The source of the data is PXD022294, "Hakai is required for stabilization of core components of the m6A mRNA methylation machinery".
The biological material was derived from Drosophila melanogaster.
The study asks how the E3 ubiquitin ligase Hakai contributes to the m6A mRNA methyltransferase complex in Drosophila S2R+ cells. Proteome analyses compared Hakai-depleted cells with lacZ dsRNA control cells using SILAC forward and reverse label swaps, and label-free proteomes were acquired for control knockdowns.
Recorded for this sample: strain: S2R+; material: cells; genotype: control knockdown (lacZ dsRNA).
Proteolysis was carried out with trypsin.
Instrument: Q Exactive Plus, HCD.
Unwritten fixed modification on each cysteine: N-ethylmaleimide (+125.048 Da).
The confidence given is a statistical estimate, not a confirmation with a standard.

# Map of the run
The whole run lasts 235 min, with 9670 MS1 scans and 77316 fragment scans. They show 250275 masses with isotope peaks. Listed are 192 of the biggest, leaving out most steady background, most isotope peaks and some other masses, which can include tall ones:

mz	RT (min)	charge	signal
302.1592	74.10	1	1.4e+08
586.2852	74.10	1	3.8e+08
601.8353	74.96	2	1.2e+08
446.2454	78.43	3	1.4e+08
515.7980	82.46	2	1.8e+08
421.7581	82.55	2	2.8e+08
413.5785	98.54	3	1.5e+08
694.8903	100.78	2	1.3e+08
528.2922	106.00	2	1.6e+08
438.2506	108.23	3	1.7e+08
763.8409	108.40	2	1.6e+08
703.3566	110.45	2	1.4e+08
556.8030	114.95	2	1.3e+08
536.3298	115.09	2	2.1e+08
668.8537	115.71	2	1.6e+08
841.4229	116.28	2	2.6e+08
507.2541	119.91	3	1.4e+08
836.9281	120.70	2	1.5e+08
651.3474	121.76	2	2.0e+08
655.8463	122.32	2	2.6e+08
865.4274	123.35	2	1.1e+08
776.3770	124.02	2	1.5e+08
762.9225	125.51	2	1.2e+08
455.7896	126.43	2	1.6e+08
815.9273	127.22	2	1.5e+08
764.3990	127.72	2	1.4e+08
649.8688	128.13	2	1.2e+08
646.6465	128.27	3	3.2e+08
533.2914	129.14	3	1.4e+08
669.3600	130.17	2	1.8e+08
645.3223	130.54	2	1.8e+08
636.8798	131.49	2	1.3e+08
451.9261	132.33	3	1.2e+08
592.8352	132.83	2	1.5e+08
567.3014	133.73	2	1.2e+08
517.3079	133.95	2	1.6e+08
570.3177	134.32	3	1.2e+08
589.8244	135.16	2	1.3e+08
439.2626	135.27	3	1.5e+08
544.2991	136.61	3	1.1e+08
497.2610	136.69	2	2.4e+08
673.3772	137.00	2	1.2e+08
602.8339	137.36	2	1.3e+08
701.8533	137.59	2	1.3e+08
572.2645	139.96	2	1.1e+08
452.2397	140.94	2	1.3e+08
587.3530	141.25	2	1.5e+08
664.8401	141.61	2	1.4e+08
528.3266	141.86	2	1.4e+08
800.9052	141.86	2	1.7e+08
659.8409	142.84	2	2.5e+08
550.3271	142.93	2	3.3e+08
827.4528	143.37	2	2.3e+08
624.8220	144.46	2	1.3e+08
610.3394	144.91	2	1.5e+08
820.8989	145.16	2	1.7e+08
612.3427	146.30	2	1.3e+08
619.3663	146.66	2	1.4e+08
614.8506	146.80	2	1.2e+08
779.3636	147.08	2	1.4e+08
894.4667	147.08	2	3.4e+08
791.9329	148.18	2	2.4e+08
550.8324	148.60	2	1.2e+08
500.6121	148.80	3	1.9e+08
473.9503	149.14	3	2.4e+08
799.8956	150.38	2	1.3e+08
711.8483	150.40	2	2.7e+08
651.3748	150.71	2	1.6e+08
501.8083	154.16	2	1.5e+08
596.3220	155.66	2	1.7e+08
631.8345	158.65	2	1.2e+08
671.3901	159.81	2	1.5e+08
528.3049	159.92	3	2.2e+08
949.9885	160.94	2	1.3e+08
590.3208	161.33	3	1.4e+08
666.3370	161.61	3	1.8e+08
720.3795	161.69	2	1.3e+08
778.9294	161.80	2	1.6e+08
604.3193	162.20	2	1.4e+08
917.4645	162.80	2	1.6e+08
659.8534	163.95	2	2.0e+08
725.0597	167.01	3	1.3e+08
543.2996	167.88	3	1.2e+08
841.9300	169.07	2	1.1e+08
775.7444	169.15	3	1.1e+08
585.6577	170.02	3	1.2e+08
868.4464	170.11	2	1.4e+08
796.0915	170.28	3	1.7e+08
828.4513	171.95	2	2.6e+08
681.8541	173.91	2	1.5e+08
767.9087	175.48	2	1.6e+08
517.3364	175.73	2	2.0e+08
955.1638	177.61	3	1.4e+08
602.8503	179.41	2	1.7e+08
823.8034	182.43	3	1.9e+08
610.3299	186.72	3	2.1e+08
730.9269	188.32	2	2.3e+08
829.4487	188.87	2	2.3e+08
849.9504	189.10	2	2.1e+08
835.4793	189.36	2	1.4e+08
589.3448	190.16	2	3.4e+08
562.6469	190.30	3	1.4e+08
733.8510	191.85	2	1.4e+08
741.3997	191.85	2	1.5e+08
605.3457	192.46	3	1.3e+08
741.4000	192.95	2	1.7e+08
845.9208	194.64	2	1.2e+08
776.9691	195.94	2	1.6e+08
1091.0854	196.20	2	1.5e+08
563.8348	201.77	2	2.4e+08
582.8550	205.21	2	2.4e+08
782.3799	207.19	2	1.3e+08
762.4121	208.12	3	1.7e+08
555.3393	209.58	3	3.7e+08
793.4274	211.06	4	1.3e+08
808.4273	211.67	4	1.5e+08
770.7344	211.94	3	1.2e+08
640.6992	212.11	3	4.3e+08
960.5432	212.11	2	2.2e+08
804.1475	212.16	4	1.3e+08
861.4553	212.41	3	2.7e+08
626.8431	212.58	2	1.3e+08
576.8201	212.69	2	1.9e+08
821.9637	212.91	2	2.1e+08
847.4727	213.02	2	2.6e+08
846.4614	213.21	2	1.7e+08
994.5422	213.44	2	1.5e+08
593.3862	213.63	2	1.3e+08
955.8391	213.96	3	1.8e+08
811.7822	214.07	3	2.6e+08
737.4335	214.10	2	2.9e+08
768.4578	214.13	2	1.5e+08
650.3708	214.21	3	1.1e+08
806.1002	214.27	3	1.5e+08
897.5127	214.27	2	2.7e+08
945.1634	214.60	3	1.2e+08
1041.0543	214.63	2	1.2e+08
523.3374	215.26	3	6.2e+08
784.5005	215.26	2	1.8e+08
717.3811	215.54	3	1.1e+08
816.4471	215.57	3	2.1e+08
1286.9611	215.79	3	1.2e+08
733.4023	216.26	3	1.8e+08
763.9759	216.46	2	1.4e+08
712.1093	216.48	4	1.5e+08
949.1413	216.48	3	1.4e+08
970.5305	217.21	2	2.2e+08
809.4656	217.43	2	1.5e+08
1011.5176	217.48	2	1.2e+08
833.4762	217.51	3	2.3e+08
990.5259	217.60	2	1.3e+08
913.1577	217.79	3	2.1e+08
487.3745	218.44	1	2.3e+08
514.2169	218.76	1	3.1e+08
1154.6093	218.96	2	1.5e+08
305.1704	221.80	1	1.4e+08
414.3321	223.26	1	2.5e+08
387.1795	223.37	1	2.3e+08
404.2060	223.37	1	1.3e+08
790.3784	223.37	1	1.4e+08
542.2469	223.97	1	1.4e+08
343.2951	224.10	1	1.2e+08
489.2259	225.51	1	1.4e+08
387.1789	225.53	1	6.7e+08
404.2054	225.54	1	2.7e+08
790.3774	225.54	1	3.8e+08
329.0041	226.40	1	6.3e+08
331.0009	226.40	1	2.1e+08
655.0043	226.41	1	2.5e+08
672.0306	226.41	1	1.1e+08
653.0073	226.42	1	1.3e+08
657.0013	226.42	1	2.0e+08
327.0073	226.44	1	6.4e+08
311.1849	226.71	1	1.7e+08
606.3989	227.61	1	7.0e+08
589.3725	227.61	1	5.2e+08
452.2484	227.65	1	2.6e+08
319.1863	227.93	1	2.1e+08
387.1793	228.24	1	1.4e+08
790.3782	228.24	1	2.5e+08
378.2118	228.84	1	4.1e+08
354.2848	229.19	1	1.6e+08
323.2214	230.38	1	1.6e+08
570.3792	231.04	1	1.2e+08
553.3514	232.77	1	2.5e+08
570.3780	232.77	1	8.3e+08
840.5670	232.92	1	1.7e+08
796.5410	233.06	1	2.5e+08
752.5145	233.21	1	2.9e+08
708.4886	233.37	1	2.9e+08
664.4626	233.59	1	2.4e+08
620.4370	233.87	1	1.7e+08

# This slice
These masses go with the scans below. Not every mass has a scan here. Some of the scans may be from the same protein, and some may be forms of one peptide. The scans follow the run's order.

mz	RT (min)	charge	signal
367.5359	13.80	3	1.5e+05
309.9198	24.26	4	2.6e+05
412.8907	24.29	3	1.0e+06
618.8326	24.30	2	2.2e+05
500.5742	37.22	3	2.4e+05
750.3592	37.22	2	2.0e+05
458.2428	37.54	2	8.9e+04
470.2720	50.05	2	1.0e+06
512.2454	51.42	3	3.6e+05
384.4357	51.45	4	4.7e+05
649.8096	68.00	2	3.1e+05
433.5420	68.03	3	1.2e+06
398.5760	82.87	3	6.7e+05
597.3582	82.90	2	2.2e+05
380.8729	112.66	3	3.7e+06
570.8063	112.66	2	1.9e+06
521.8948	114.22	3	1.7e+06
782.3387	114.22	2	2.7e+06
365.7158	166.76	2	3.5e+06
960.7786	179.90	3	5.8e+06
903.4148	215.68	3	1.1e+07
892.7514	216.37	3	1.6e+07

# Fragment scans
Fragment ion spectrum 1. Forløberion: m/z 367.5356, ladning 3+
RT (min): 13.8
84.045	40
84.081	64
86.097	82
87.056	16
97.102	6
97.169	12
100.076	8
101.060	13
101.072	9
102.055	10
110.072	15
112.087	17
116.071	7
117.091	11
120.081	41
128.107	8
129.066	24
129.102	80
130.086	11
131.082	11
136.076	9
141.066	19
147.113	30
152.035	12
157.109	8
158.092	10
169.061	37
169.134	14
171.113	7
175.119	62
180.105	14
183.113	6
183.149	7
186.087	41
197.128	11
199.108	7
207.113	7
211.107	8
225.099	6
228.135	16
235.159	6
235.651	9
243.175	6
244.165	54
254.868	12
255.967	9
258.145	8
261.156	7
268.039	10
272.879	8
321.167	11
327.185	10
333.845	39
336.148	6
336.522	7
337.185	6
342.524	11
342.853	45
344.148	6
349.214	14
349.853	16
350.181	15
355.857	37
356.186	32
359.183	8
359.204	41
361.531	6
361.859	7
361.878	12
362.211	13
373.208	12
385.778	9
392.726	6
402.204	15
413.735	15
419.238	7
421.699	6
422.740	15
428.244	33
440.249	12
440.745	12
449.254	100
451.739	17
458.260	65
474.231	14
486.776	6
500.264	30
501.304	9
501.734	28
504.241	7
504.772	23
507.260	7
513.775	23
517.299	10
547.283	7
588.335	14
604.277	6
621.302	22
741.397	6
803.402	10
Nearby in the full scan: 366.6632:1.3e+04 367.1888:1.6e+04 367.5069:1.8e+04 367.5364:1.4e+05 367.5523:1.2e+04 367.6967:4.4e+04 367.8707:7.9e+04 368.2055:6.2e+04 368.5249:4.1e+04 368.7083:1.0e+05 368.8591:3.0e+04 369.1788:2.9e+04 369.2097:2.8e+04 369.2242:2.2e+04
Best match: GQAELDRRR
Est. probability: 0.60
Peak annotations:
175.119: y1
244.165: y3^2
422.740: y6^2
458.260: y7^2
186.087: b2
157.109: y1-18
235.651: y3-17^2
349.214: y5-18^2
413.735: y6-18^2
449.254: y7-18^2
513.775: y8-17^2
169.061: b2-17
158.092: a2
361.531: p-18^3
361.859: p-17^3
84.045: immonium E-18
86.097: immonium L/I
101.072: immonium Q
102.055: immonium E
112.087: immonium R-17

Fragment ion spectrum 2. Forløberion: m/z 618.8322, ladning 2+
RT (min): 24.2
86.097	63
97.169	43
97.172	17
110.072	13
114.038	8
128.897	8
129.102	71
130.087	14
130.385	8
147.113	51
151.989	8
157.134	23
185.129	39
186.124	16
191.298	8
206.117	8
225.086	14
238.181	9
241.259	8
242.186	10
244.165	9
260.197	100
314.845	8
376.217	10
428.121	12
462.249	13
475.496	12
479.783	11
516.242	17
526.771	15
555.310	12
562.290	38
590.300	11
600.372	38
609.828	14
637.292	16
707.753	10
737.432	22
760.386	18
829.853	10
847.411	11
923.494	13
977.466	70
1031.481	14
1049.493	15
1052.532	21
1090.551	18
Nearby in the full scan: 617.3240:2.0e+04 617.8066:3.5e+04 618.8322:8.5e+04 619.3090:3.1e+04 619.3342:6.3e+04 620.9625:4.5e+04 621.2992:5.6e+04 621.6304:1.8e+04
Best match: IAEGEHPKDIK
Est. probability: 0.99
Protein: dolichyl-diphosphooligosaccharide--protein glycotransferase (Stt3B, Q7KN63)
Peak annotations:
147.113: y1
260.197: y2
600.372: y5
737.432: y6
923.494: y8
462.249: y8^2
1052.532: y9
526.771: y9^2
562.290: y10^2
185.129: b2
637.292: b6
977.466: b9
1090.551: b10
129.102: y1-18
130.087: y1-17
242.186: y2-18
157.134: a2
609.828: p-18^2
86.097: immonium L/I
110.072: immonium H

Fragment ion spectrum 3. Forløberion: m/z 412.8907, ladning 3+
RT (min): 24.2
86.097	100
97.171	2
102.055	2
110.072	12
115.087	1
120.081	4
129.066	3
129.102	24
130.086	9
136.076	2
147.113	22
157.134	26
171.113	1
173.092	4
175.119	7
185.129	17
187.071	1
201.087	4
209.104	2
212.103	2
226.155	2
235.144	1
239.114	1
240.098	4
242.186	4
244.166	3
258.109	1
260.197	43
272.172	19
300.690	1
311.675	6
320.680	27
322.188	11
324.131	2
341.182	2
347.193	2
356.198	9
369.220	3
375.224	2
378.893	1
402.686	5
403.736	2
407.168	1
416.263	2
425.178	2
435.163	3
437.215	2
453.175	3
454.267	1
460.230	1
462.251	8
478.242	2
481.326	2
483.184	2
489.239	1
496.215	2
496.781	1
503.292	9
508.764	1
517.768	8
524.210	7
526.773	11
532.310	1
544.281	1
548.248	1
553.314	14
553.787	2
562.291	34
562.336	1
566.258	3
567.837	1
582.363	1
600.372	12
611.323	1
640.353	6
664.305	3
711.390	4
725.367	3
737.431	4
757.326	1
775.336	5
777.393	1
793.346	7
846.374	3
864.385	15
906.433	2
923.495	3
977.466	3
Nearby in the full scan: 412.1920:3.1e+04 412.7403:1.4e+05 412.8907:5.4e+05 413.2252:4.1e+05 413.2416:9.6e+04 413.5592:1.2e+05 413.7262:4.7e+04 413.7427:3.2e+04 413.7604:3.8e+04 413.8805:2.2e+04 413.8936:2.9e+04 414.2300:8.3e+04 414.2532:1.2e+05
Same neutral mass as scan 2, in a different charge state and at about the same time. Shared peaks include scan 2's y1, y2, y5, y6, y8, y8^2, y9^2 and y10^2.
Best match: IAEGEHPKDIK
Est. probability: 0.99
Protein: dolichyl-diphosphooligosaccharide--protein glycotransferase (Stt3B, Q7KN63)
Peak annotations:
147.113: y1
260.197: y2
375.224: y3
600.372: y5
300.690: y5^2
737.431: y6
369.220: y6^2
923.495: y8
462.251: y8^2
526.773: y9^2
562.291: y10^2
185.129: b2
977.466: b9
489.239: b9^2
129.102: y1-18
130.086: y1-17
242.186: y2-18
582.363: y5-18
517.768: y9-18^2
157.134: a2
173.092: int AE-28
187.071: int EG
201.087: int AE
226.155: int PK
240.098: int AEG-18
258.109: int AEG
324.131: int GEH
341.182: int PKD
453.175: int EGEH
454.267: int PKDI
478.242: int HPKD
86.097: immonium L/I
102.055: immonium E
110.072: immonium H

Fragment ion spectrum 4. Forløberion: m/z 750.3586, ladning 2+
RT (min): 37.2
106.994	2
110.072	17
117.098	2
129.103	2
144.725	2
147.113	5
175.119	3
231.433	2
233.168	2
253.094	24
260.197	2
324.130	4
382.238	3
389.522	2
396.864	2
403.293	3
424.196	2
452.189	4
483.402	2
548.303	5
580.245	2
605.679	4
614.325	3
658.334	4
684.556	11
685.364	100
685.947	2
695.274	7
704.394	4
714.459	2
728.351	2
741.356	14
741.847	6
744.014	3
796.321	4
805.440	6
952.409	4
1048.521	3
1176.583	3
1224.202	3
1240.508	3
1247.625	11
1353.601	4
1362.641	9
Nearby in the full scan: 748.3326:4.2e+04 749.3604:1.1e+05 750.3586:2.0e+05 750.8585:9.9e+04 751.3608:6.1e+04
Best match: HDAQQDTGVSSNLK
Est. probability: 0.99
Protein: dolichyl-diphosphooligosaccharide--protein glycotransferase (Stt3B, Q7KN63)
Peak annotations:
147.113: y1
260.197: y2
548.303: y5
704.394: y7
805.440: y8
1048.521: y10
1176.583: y11
1247.625: y12
1362.641: y13
253.094: b2
324.130: b3
452.189: b4
580.245: b5
695.274: b6
796.321: b7
952.409: b9
1240.508: b12
1353.601: b13
129.103: y1-18
424.196: a4
741.356: p-18^2
741.847: p-17^2
110.072: immonium H

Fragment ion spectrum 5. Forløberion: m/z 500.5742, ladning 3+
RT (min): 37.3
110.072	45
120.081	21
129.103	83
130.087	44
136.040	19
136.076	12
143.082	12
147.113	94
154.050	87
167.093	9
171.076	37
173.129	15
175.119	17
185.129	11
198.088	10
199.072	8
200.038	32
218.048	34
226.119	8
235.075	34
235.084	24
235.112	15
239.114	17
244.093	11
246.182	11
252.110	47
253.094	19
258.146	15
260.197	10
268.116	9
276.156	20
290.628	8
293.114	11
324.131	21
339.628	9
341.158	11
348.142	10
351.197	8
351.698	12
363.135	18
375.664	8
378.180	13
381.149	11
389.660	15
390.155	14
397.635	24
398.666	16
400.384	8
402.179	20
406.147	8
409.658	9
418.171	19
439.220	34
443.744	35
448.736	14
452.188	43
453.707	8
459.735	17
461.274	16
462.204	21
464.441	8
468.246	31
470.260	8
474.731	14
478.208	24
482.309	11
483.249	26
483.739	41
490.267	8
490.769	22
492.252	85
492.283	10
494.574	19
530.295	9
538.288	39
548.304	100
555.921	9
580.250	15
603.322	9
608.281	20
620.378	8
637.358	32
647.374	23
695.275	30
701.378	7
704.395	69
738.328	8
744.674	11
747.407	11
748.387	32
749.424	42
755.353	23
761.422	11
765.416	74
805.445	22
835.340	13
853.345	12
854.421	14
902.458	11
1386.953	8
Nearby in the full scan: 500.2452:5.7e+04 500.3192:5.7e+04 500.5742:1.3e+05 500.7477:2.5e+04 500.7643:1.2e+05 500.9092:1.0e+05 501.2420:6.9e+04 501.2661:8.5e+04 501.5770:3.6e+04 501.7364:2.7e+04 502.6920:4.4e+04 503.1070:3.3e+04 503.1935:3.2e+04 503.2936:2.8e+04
Same neutral mass as scan 4, at another charge and at about the same time. The peaks in common include scan 4's b4, b5, b6, y1, y2, y5, y7 and y8.
Best match: HDAQQDTGVSSNLK
Est. probability: 0.99
Protein: dolichyl-diphosphooligosaccharide--protein glycotransferase (Stt3B, Q7KN63)
Peak annotations:
147.113: y1
260.197: y2
461.274: y4
548.304: y5
647.374: y6
704.395: y7
805.445: y8
253.094: b2
324.131: b3
452.188: b4
580.250: b5
290.628: b5^2
695.275: b6
348.142: b6^2
398.666: b7^2
853.345: b8
129.103: y1-18
130.087: y1-17
530.295: y5-18
902.458: y9-18
235.084: b2-18
339.628: b6-17^2
389.660: b7-18^2
390.155: b7-17^2
835.340: b8-18
418.171: b8-18^2
494.574: p-18^3
258.146: int TGV
110.072: immonium H
Apparently also in the isolation window: SM[Oxidation]QVVYEK/2 at m/z 500.24, with b2 235.075, y2 276.156, b3 363.135, y3 439.220, b4 462.204, y4 538.288, y5 637.358, y6 765.416

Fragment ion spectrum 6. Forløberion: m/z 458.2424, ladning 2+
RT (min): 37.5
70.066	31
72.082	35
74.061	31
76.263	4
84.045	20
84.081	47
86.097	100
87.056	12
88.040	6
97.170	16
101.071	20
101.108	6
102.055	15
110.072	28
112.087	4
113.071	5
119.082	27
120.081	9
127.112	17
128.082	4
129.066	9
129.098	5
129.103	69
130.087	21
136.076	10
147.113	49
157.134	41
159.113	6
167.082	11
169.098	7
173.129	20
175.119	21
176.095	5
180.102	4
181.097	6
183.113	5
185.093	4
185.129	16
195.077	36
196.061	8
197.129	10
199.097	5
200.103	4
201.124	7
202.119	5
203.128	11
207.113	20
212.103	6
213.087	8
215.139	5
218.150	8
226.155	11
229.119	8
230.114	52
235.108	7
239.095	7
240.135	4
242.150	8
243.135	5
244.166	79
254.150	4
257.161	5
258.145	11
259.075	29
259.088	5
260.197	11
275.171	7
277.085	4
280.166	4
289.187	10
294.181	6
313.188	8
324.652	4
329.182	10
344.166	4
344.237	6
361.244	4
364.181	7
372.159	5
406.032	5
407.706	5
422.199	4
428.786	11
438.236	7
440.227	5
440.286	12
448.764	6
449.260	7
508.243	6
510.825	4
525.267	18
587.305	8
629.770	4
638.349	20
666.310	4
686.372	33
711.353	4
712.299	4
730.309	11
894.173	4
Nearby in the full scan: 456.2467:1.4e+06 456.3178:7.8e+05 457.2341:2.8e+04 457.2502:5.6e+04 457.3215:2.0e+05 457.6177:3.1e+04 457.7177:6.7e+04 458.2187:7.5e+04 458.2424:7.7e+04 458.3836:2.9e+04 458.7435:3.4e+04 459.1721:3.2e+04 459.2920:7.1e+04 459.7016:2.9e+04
Best match: TQVEVDPK
Est. probability: 0.85
Protein: LD15586p (l(2)k09913, Q7K274)
Peak annotations:
147.113: y1
244.166: y2
587.305: y5
686.372: y6
230.114: b2
329.182: b3
129.103: y1-18
130.087: y1-17
226.155: y2-18
212.103: b2-18
213.087: b2-17
74.061: a1
202.119: a2
70.066: immonium P
72.082: immonium V
84.045: immonium E-18
84.081: immonium K-17
88.040: immonium D
101.071: immonium Q
101.108: immonium K
102.055: immonium E

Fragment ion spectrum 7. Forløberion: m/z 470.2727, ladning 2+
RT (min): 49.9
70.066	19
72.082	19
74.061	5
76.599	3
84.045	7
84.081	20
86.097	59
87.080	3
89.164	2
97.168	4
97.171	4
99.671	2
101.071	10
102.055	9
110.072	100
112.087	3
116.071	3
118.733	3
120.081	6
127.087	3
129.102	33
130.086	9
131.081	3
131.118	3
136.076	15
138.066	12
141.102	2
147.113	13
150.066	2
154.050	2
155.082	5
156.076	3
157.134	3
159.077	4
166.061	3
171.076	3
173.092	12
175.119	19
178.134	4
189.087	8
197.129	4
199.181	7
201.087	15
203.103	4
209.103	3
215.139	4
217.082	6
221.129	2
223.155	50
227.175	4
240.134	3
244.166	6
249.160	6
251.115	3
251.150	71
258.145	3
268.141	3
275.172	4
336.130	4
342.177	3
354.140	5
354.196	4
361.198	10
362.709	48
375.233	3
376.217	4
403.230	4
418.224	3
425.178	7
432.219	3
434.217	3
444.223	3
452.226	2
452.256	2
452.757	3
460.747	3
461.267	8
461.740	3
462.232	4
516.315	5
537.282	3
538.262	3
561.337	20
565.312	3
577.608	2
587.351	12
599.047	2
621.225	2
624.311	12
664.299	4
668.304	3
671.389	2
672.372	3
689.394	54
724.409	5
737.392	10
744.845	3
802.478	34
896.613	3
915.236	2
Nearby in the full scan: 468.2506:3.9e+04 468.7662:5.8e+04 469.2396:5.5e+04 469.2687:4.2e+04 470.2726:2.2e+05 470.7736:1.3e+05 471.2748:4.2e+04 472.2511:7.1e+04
Best match: HLQSVLSR
Est. probability: 0.98
Protein: dolichyl-diphosphooligosaccharide--protein glycotransferase (Stt3B, Q7KN63)
Peak annotations:
175.119: y1
375.233: y3
561.337: y5
689.394: y6
802.478: y7
251.150: b2
565.312: b5
671.389: y6-18
672.372: y6-17
361.198: b3-18
223.155: a2
461.267: p-18^2
72.082: immonium V
84.045: immonium Q-17
86.097: immonium L/I
101.071: immonium Q
110.072: immonium H
112.087: immonium R-17

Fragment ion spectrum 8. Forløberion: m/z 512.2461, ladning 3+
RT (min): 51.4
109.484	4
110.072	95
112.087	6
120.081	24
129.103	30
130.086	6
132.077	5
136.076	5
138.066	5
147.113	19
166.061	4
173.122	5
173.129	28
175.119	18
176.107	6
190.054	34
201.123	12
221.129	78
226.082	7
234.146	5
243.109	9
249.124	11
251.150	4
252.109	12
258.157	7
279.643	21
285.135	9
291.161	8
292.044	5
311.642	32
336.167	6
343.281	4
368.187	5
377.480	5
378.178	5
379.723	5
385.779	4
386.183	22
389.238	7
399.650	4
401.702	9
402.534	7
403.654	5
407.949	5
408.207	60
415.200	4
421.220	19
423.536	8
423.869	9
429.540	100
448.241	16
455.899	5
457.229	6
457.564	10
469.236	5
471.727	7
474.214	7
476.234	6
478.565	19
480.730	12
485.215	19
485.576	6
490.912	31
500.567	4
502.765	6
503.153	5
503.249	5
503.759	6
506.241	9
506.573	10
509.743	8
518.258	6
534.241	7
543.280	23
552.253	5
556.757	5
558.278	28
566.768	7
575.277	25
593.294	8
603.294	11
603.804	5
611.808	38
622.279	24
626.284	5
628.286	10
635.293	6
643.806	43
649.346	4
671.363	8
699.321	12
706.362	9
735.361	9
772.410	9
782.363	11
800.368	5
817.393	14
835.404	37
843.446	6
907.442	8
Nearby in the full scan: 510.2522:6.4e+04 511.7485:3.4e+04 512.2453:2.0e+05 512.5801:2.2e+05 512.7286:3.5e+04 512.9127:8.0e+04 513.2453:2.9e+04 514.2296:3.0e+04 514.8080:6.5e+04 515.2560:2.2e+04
Best match: TFHNQATIHYM[Oxidation]R
Est. probability: 0.99
Protein: LD15586p (l(2)k09913, Q7K274)
Peak annotations:
175.119: y1
485.215: y3
243.109: y3^2
622.279: y4
311.642: y4^2
735.361: y5
368.187: y5^2
907.442: y7
518.258: y8^2
575.277: y9^2
643.806: y10^2
429.540: y10^3
478.565: y11^3
249.124: b2
386.183: b3
628.286: b5
699.321: b6
800.368: b7
457.229: b8^2
258.157: y2-64
421.220: y3-64
558.278: y4-64
279.643: y4-64^2
671.363: y5-64
772.410: y6-64
843.446: y7-64
509.743: y8-17^2
543.280: y9-64^2
566.768: y9-17^2
611.808: y10-64^2
635.293: y10-17^2
782.363: b7-18
221.129: a2
490.912: p-64^3
506.241: p-18^3
506.573: p-17^3
110.072: immonium H
112.087: immonium R-17
120.081: immonium F
136.076: immonium Y

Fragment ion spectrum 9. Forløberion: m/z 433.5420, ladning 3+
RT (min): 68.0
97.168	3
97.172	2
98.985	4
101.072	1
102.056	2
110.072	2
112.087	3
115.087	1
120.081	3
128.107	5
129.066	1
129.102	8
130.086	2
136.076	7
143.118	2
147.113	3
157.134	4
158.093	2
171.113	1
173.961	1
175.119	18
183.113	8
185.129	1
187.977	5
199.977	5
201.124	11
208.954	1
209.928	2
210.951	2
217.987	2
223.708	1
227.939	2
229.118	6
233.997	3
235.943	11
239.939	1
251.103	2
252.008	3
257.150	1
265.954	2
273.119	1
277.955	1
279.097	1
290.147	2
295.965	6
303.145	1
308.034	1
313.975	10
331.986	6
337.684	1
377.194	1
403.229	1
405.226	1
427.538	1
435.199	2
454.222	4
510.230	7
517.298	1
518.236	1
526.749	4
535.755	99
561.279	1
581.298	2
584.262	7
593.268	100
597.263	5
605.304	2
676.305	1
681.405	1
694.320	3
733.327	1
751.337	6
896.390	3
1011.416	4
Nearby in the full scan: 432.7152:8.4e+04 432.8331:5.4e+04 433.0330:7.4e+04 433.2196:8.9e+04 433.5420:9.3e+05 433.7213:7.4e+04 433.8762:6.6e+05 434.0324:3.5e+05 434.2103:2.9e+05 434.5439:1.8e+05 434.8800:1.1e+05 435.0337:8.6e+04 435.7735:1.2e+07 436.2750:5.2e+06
Best match: LDYRGPSGYDR
Est. probability: 0.99
Protein: dolichyl-diphosphooligosaccharide--protein glycotransferase (Stt3B, Q7KN63)
Peak annotations:
175.119: y1
290.147: y2
510.230: y4
597.263: y5
694.320: y6
751.337: y7
454.222: y8^2
535.755: y9^2
593.268: y10^2
229.118: b2
605.304: b5
158.093: y1-17
273.119: y2-17
435.199: y3-18
676.305: y6-18
733.327: y7-18
526.749: y9-18^2
584.262: y10-18^2
201.124: a2
427.538: p-18^3
251.103: int DY-28
279.097: int DY
377.194: int YRG
112.087: immonium R-17
136.076: immonium Y

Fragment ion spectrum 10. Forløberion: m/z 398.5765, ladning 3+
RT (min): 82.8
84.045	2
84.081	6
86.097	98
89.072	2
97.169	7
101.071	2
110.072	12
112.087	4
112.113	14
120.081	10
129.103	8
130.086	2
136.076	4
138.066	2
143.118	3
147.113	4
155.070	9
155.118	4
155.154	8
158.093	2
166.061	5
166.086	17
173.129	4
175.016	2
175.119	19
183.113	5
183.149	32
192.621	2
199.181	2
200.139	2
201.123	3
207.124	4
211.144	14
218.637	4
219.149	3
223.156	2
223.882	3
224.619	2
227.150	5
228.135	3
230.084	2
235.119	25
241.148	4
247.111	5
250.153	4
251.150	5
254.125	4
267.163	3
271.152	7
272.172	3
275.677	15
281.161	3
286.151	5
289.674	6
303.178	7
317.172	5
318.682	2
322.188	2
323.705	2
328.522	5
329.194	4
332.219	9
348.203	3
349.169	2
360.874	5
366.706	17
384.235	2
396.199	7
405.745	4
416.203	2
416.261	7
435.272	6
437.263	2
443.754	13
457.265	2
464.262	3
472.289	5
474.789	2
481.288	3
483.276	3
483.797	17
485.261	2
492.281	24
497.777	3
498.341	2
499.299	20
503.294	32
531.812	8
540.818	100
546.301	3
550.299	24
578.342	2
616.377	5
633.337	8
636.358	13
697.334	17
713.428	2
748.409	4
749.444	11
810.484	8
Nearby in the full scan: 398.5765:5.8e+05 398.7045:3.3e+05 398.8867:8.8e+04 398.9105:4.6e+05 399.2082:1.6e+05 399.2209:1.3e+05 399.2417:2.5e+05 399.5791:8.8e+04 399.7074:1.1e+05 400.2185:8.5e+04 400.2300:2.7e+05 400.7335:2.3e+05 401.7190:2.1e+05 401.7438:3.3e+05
Best match: INRPPLSLQR
Est. probability: 0.99
Protein: Large ribosomal subunit protein eL18 (RpL18, Q9VS34)
Peak annotations:
175.119: y1
303.178: y2
416.261: y3
503.294: y4
616.377: y5
713.428: y6
810.484: y7
405.745: y7^2
483.797: y8^2
540.818: y9^2
228.135: b2
384.235: b3
192.621: b3^2
481.288: b4
241.148: b4^2
578.342: b5
289.674: b5^2
158.093: y1-17
286.151: y2-17
474.789: y8-18^2
531.812: y9-18^2
464.262: b4-17
281.161: b5-17^2
200.139: a2
173.129: int LS-28
183.113: int LS-18
183.149: int PL-28
201.123: int LS
211.144: int PL
271.152: int NR
84.045: immonium Q-17
86.097: immonium L/I
101.071: immonium Q
112.087: immonium R-17

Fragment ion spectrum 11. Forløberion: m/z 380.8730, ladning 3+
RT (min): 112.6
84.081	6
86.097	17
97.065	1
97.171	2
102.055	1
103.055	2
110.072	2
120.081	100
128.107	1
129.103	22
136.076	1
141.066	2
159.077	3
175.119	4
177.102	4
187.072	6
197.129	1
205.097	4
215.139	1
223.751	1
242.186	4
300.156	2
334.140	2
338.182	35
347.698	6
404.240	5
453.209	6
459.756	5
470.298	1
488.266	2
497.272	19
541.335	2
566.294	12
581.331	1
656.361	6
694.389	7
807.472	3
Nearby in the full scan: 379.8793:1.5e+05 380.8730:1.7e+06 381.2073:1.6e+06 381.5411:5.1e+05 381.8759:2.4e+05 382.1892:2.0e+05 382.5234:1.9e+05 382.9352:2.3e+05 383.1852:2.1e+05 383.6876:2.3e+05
Best match: FGELKLDYR
Est. probability: 0.99
Protein: dolichyl-diphosphooligosaccharide--protein glycotransferase (Stt3B, Q7KN63)
Peak annotations:
175.119: y1
338.182: y2
453.209: y3
566.294: y4
694.389: y5
347.698: y5^2
807.472: y6
404.240: y6^2
497.272: y8^2
205.097: b2
334.140: b3
459.756: y7-18^2
488.266: y8-18^2
177.102: a2
159.077: int GE-28
187.072: int GE
242.186: int LK
300.156: int GEL
470.298: int LKLD
84.081: immonium K-17
86.097: immonium L/I
102.055: immonium E
120.081: immonium F
136.076: immonium Y

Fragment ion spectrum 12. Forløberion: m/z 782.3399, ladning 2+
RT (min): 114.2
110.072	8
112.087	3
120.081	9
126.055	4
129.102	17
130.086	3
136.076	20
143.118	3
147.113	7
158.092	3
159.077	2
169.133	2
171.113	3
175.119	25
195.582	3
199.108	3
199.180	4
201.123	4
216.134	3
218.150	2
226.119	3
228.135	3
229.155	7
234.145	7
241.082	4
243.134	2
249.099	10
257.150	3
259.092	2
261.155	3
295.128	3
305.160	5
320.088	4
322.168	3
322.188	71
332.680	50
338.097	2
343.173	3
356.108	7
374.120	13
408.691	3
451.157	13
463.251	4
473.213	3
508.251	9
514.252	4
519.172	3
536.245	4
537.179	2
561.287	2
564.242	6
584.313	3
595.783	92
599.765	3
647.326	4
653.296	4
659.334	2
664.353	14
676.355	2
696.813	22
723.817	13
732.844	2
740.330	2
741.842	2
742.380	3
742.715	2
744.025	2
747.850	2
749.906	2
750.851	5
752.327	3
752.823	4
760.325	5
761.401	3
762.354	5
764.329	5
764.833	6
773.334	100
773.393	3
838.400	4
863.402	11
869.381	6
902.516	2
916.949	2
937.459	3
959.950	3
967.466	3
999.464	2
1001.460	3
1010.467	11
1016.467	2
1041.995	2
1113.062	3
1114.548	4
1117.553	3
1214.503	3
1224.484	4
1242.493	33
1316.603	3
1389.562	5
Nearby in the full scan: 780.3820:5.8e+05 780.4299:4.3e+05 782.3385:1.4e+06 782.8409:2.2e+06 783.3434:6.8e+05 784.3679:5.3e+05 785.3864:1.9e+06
Best match: [Acetyl]-ESDYFTDRGEFR
Est. probability: 0.85
Protein: dolichyl-diphosphooligosaccharide--protein glycotransferase (Stt3B, Q7KN63)
Peak annotations:
175.119: y1
322.188: y2
508.251: y4
664.353: y5
514.252: y8^2
595.783: y9^2
653.296: y10^2
696.813: y11^2
259.092: b2
374.120: b3
537.179: b4
1242.493: b10
1389.562: b11
158.092: y1-17
305.160: y2-17
647.326: y5-17
762.354: y6-17
863.402: y7-17
1010.467: y8-17
241.082: b2-18
356.108: b3-18
519.172: b4-18
1224.484: b10-18
1214.503: a10
773.334: p-18^2
343.173: int RGE
112.087: immonium R-17
120.081: immonium F
136.076: immonium Y

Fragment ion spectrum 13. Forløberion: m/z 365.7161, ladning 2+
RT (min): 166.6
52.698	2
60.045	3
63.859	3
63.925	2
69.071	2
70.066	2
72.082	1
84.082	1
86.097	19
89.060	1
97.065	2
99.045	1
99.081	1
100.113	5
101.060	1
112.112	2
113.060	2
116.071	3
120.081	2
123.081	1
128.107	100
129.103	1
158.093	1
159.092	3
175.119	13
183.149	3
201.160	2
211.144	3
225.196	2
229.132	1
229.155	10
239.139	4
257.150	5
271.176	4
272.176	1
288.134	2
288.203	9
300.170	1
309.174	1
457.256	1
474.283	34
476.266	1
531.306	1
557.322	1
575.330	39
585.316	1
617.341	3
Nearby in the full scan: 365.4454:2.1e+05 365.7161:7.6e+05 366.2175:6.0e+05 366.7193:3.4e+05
Best match: unknown

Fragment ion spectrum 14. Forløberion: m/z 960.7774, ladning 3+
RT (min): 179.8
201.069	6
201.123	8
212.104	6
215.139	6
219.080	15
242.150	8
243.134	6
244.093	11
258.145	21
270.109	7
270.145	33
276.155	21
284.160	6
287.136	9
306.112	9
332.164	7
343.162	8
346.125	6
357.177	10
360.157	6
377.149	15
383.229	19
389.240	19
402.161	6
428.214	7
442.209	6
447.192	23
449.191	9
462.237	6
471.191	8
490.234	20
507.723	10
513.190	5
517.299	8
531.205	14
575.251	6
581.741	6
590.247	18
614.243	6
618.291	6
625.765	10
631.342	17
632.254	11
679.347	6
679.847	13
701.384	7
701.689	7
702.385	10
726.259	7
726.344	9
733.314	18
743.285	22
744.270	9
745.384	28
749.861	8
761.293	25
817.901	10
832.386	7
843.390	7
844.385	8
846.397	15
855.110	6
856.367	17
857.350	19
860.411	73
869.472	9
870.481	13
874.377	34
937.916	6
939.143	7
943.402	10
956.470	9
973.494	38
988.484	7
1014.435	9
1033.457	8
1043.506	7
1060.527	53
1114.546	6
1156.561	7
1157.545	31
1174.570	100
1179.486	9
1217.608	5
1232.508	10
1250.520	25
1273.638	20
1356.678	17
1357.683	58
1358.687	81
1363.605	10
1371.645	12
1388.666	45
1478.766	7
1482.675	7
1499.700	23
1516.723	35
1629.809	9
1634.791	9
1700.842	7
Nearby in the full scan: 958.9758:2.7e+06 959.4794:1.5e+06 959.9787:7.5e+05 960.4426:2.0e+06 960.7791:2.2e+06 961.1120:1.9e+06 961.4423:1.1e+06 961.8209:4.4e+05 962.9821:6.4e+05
Best match: unassigned

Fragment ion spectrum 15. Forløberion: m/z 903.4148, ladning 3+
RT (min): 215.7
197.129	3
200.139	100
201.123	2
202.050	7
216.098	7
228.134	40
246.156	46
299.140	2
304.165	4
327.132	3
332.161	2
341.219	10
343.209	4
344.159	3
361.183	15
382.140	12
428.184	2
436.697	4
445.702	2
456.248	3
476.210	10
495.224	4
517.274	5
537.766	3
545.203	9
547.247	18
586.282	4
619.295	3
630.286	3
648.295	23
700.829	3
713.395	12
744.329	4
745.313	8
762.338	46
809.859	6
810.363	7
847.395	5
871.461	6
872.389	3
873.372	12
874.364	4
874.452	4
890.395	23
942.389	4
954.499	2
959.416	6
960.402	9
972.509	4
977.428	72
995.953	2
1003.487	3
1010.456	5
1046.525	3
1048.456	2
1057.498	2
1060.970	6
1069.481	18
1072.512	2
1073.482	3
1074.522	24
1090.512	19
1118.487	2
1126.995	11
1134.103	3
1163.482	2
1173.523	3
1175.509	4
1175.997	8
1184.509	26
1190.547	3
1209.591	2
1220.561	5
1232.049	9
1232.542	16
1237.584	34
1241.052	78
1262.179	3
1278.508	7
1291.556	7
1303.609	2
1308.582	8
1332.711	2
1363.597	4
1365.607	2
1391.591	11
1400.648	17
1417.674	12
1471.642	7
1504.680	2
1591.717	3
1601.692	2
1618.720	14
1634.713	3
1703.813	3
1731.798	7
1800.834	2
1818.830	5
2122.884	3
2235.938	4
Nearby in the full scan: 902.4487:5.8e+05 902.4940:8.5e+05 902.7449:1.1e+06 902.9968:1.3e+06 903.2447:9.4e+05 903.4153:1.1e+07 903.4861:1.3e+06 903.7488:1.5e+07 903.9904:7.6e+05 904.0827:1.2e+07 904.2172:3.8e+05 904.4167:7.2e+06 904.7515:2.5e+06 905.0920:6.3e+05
Best match: NILDDFREAYYW[Dioxidation]LSQNTADDAR
Est. probability: 0.90
Protein: dolichyl-diphosphooligosaccharide--protein glycotransferase (Stt3B, Q7KN63)
Peak annotations:
246.156: y2
361.183: y3
476.210: y4
547.247: y5
648.295: y6
762.338: y7
890.395: y8
445.702: y8^2
977.428: y9
1090.512: y10
1308.582: y11
1471.642: y12
1634.713: y13
995.953: y16^2
1069.481: y17^2
1126.995: y18^2
1184.509: y19^2
1241.052: y20^2
228.134: b2
341.219: b3
456.248: b4
1003.487: b8
1074.522: b9
537.766: b9^2
1237.584: b10
619.295: b10^2
1400.648: b11
700.829: b11^2
1618.720: b12
809.859: b12^2
1731.798: b13
1818.830: b14
1232.049: b20^2
344.159: y3-17
630.286: y6-18
744.329: y7-18
745.313: y7-17
872.389: y8-18
873.372: y8-17
436.697: y8-18^2
959.416: y9-18
960.402: y9-17
1072.512: y10-18
1073.482: y10-17
1291.556: y11-17
1060.970: y17-17^2
1118.487: y18-17^2
1175.509: y19-18^2
1175.997: y19-17^2
1232.542: y20-17^2
1057.498: b9-17
1220.561: b10-17
1601.692: b12-17
1800.834: b14-18
200.139: a2
1046.525: a9
1209.591: a10
1703.813: a13
201.123: int LS
216.098: int SQ
299.140: int YY-28
304.165: int W[Dioxidation]L-28
327.132: int YY
332.161: int W[Dioxidation]L
382.140: int YW[Dioxidation]
495.224: int YW[Dioxidation]L
545.203: int YYW[Dioxidation]
810.363: b12^2+i

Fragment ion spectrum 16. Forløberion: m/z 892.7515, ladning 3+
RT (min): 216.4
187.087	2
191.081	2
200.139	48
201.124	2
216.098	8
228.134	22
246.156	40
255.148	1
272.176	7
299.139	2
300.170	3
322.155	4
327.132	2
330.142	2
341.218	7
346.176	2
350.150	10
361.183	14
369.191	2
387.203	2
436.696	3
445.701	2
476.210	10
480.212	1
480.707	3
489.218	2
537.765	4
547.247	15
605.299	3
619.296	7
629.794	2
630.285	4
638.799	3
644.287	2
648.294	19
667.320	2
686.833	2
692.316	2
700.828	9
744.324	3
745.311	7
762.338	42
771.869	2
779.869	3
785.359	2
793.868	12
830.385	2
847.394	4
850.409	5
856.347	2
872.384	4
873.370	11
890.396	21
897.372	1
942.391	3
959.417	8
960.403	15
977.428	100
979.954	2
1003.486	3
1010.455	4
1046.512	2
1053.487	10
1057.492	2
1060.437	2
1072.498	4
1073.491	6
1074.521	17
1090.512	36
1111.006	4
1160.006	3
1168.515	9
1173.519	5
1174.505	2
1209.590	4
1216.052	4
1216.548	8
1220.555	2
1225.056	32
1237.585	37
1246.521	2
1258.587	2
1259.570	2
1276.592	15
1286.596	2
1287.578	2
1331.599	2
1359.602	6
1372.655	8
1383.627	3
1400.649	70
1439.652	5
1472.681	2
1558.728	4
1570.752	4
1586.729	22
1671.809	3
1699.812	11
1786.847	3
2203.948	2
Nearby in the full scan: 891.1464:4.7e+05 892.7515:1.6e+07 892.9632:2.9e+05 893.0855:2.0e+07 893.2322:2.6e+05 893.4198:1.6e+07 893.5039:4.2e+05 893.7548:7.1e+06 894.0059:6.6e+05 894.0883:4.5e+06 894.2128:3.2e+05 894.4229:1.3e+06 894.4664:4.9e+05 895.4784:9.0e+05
Against scan 15, the neutral mass is about 31.99 Da lighter. Shared peaks include scan 15's y4, y5, y6, y7, y8, y8^2, y9 and y10. Shifted by that mass, divided by the ion's charge: scan 15's b12 to 1586.729, b12^2 to 793.868, b13 to 1699.812, b14 to 1786.847, b20^2 to 1216.052.
Best match: NILDDFREAYYWLSQNTADDAR
Est. probability: 0.99
Protein: dolichyl-diphosphooligosaccharide--protein glycotransferase (Stt3B, Q7KN63)
Peak annotations:
246.156: y2
361.183: y3
476.210: y4
547.247: y5
648.294: y6
762.338: y7
890.396: y8
445.701: y8^2
977.428: y9
489.218: y9^2
1090.512: y10
1276.592: y11
638.799: y11^2
1439.652: y12
979.954: y16^2
1053.487: y17^2
1111.006: y18^2
1168.515: y19^2
1225.056: y20^2
228.134: b2
341.218: b3
1003.486: b8
1074.521: b9
537.765: b9^2
1237.585: b10
619.296: b10^2
1400.649: b11
700.828: b11^2
1586.729: b12
793.868: b12^2
1699.812: b13
850.409: b13^2
1786.847: b14
1216.052: b20^2
630.285: y6-18
744.324: y7-18
745.311: y7-17
872.384: y8-18
873.370: y8-17
436.696: y8-18^2
959.417: y9-18
960.403: y9-17
480.212: y9-18^2
480.707: y9-17^2
1072.498: y10-18
1073.491: y10-17
1258.587: y11-18
1259.570: y11-17
629.794: y11-18^2
1160.006: y19-17^2
1216.548: y20-17^2
1057.492: b9-17
1220.555: b10-17
1383.627: b11-17
692.316: b11-17^2
785.359: b12-17^2
200.139: a2
1209.590: a10
1372.655: a11
1558.728: a12
1671.809: a13
201.124: int LS
216.098: int SQ
272.176: int WL-28
299.139: int YY-28
300.170: int WL
322.155: int YW-28
327.132: int YY
330.142: int SQN
350.150: int YW
369.191: int WLS-18
387.203: int WLS

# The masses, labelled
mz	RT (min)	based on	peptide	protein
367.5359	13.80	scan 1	GQAELDRRR (uncertain)	-
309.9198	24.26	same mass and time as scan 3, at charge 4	IAEGEHPKDIK	Stt3B
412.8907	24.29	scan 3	IAEGEHPKDIK	Stt3B
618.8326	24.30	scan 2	IAEGEHPKDIK	Stt3B
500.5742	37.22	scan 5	HDAQQDTGVSSNLK	Stt3B
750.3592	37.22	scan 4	HDAQQDTGVSSNLK	Stt3B
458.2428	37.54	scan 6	TQVEVDPK	LD15586p (Q7K274)
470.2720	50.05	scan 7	HLQSVLSR	Stt3B
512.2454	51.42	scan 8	TFHNQATIHYM[Oxidation]R	LD15586p (Q7K274)
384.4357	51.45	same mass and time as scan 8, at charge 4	TFHNQATIHYM[Oxidation]R	LD15586p (Q7K274)
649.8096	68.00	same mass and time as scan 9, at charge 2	LDYRGPSGYDR	Stt3B
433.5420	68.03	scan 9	LDYRGPSGYDR	Stt3B
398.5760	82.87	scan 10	INRPPLSLQR	RpL18
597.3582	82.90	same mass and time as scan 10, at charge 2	INRPPLSLQR	RpL18
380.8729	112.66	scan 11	FGELKLDYR	Stt3B
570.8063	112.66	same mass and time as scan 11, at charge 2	FGELKLDYR	Stt3B
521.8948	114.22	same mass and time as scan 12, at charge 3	[Acetyl]-ESDYFTDRGEFR	Stt3B
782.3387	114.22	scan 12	[Acetyl]-ESDYFTDRGEFR	Stt3B
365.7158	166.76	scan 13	unassigned	-
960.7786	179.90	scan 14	unassigned	-
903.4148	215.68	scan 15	NILDDFREAYYW[Dioxidation]LSQNTADDAR	Stt3B
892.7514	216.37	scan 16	NILDDFREAYYWLSQNTADDAR	Stt3B

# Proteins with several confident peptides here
- Scans 2, 3, 4, 5, 7, 9, 11, 12, 15 and 16: 7 peptides of dolichyl-diphosphooligosaccharide--protein glycotransferase (Stt3B, Q7KN63). These scans cover residues 309-316, 497-510, 554-575, 656-678 and 700-715 of its 797 residues.
- Scans 6 and 8: 2 peptides of LD15586p (l(2)k09913, Q7K274). These scans cover residues 128-135 and 288-299 of its 389 residues.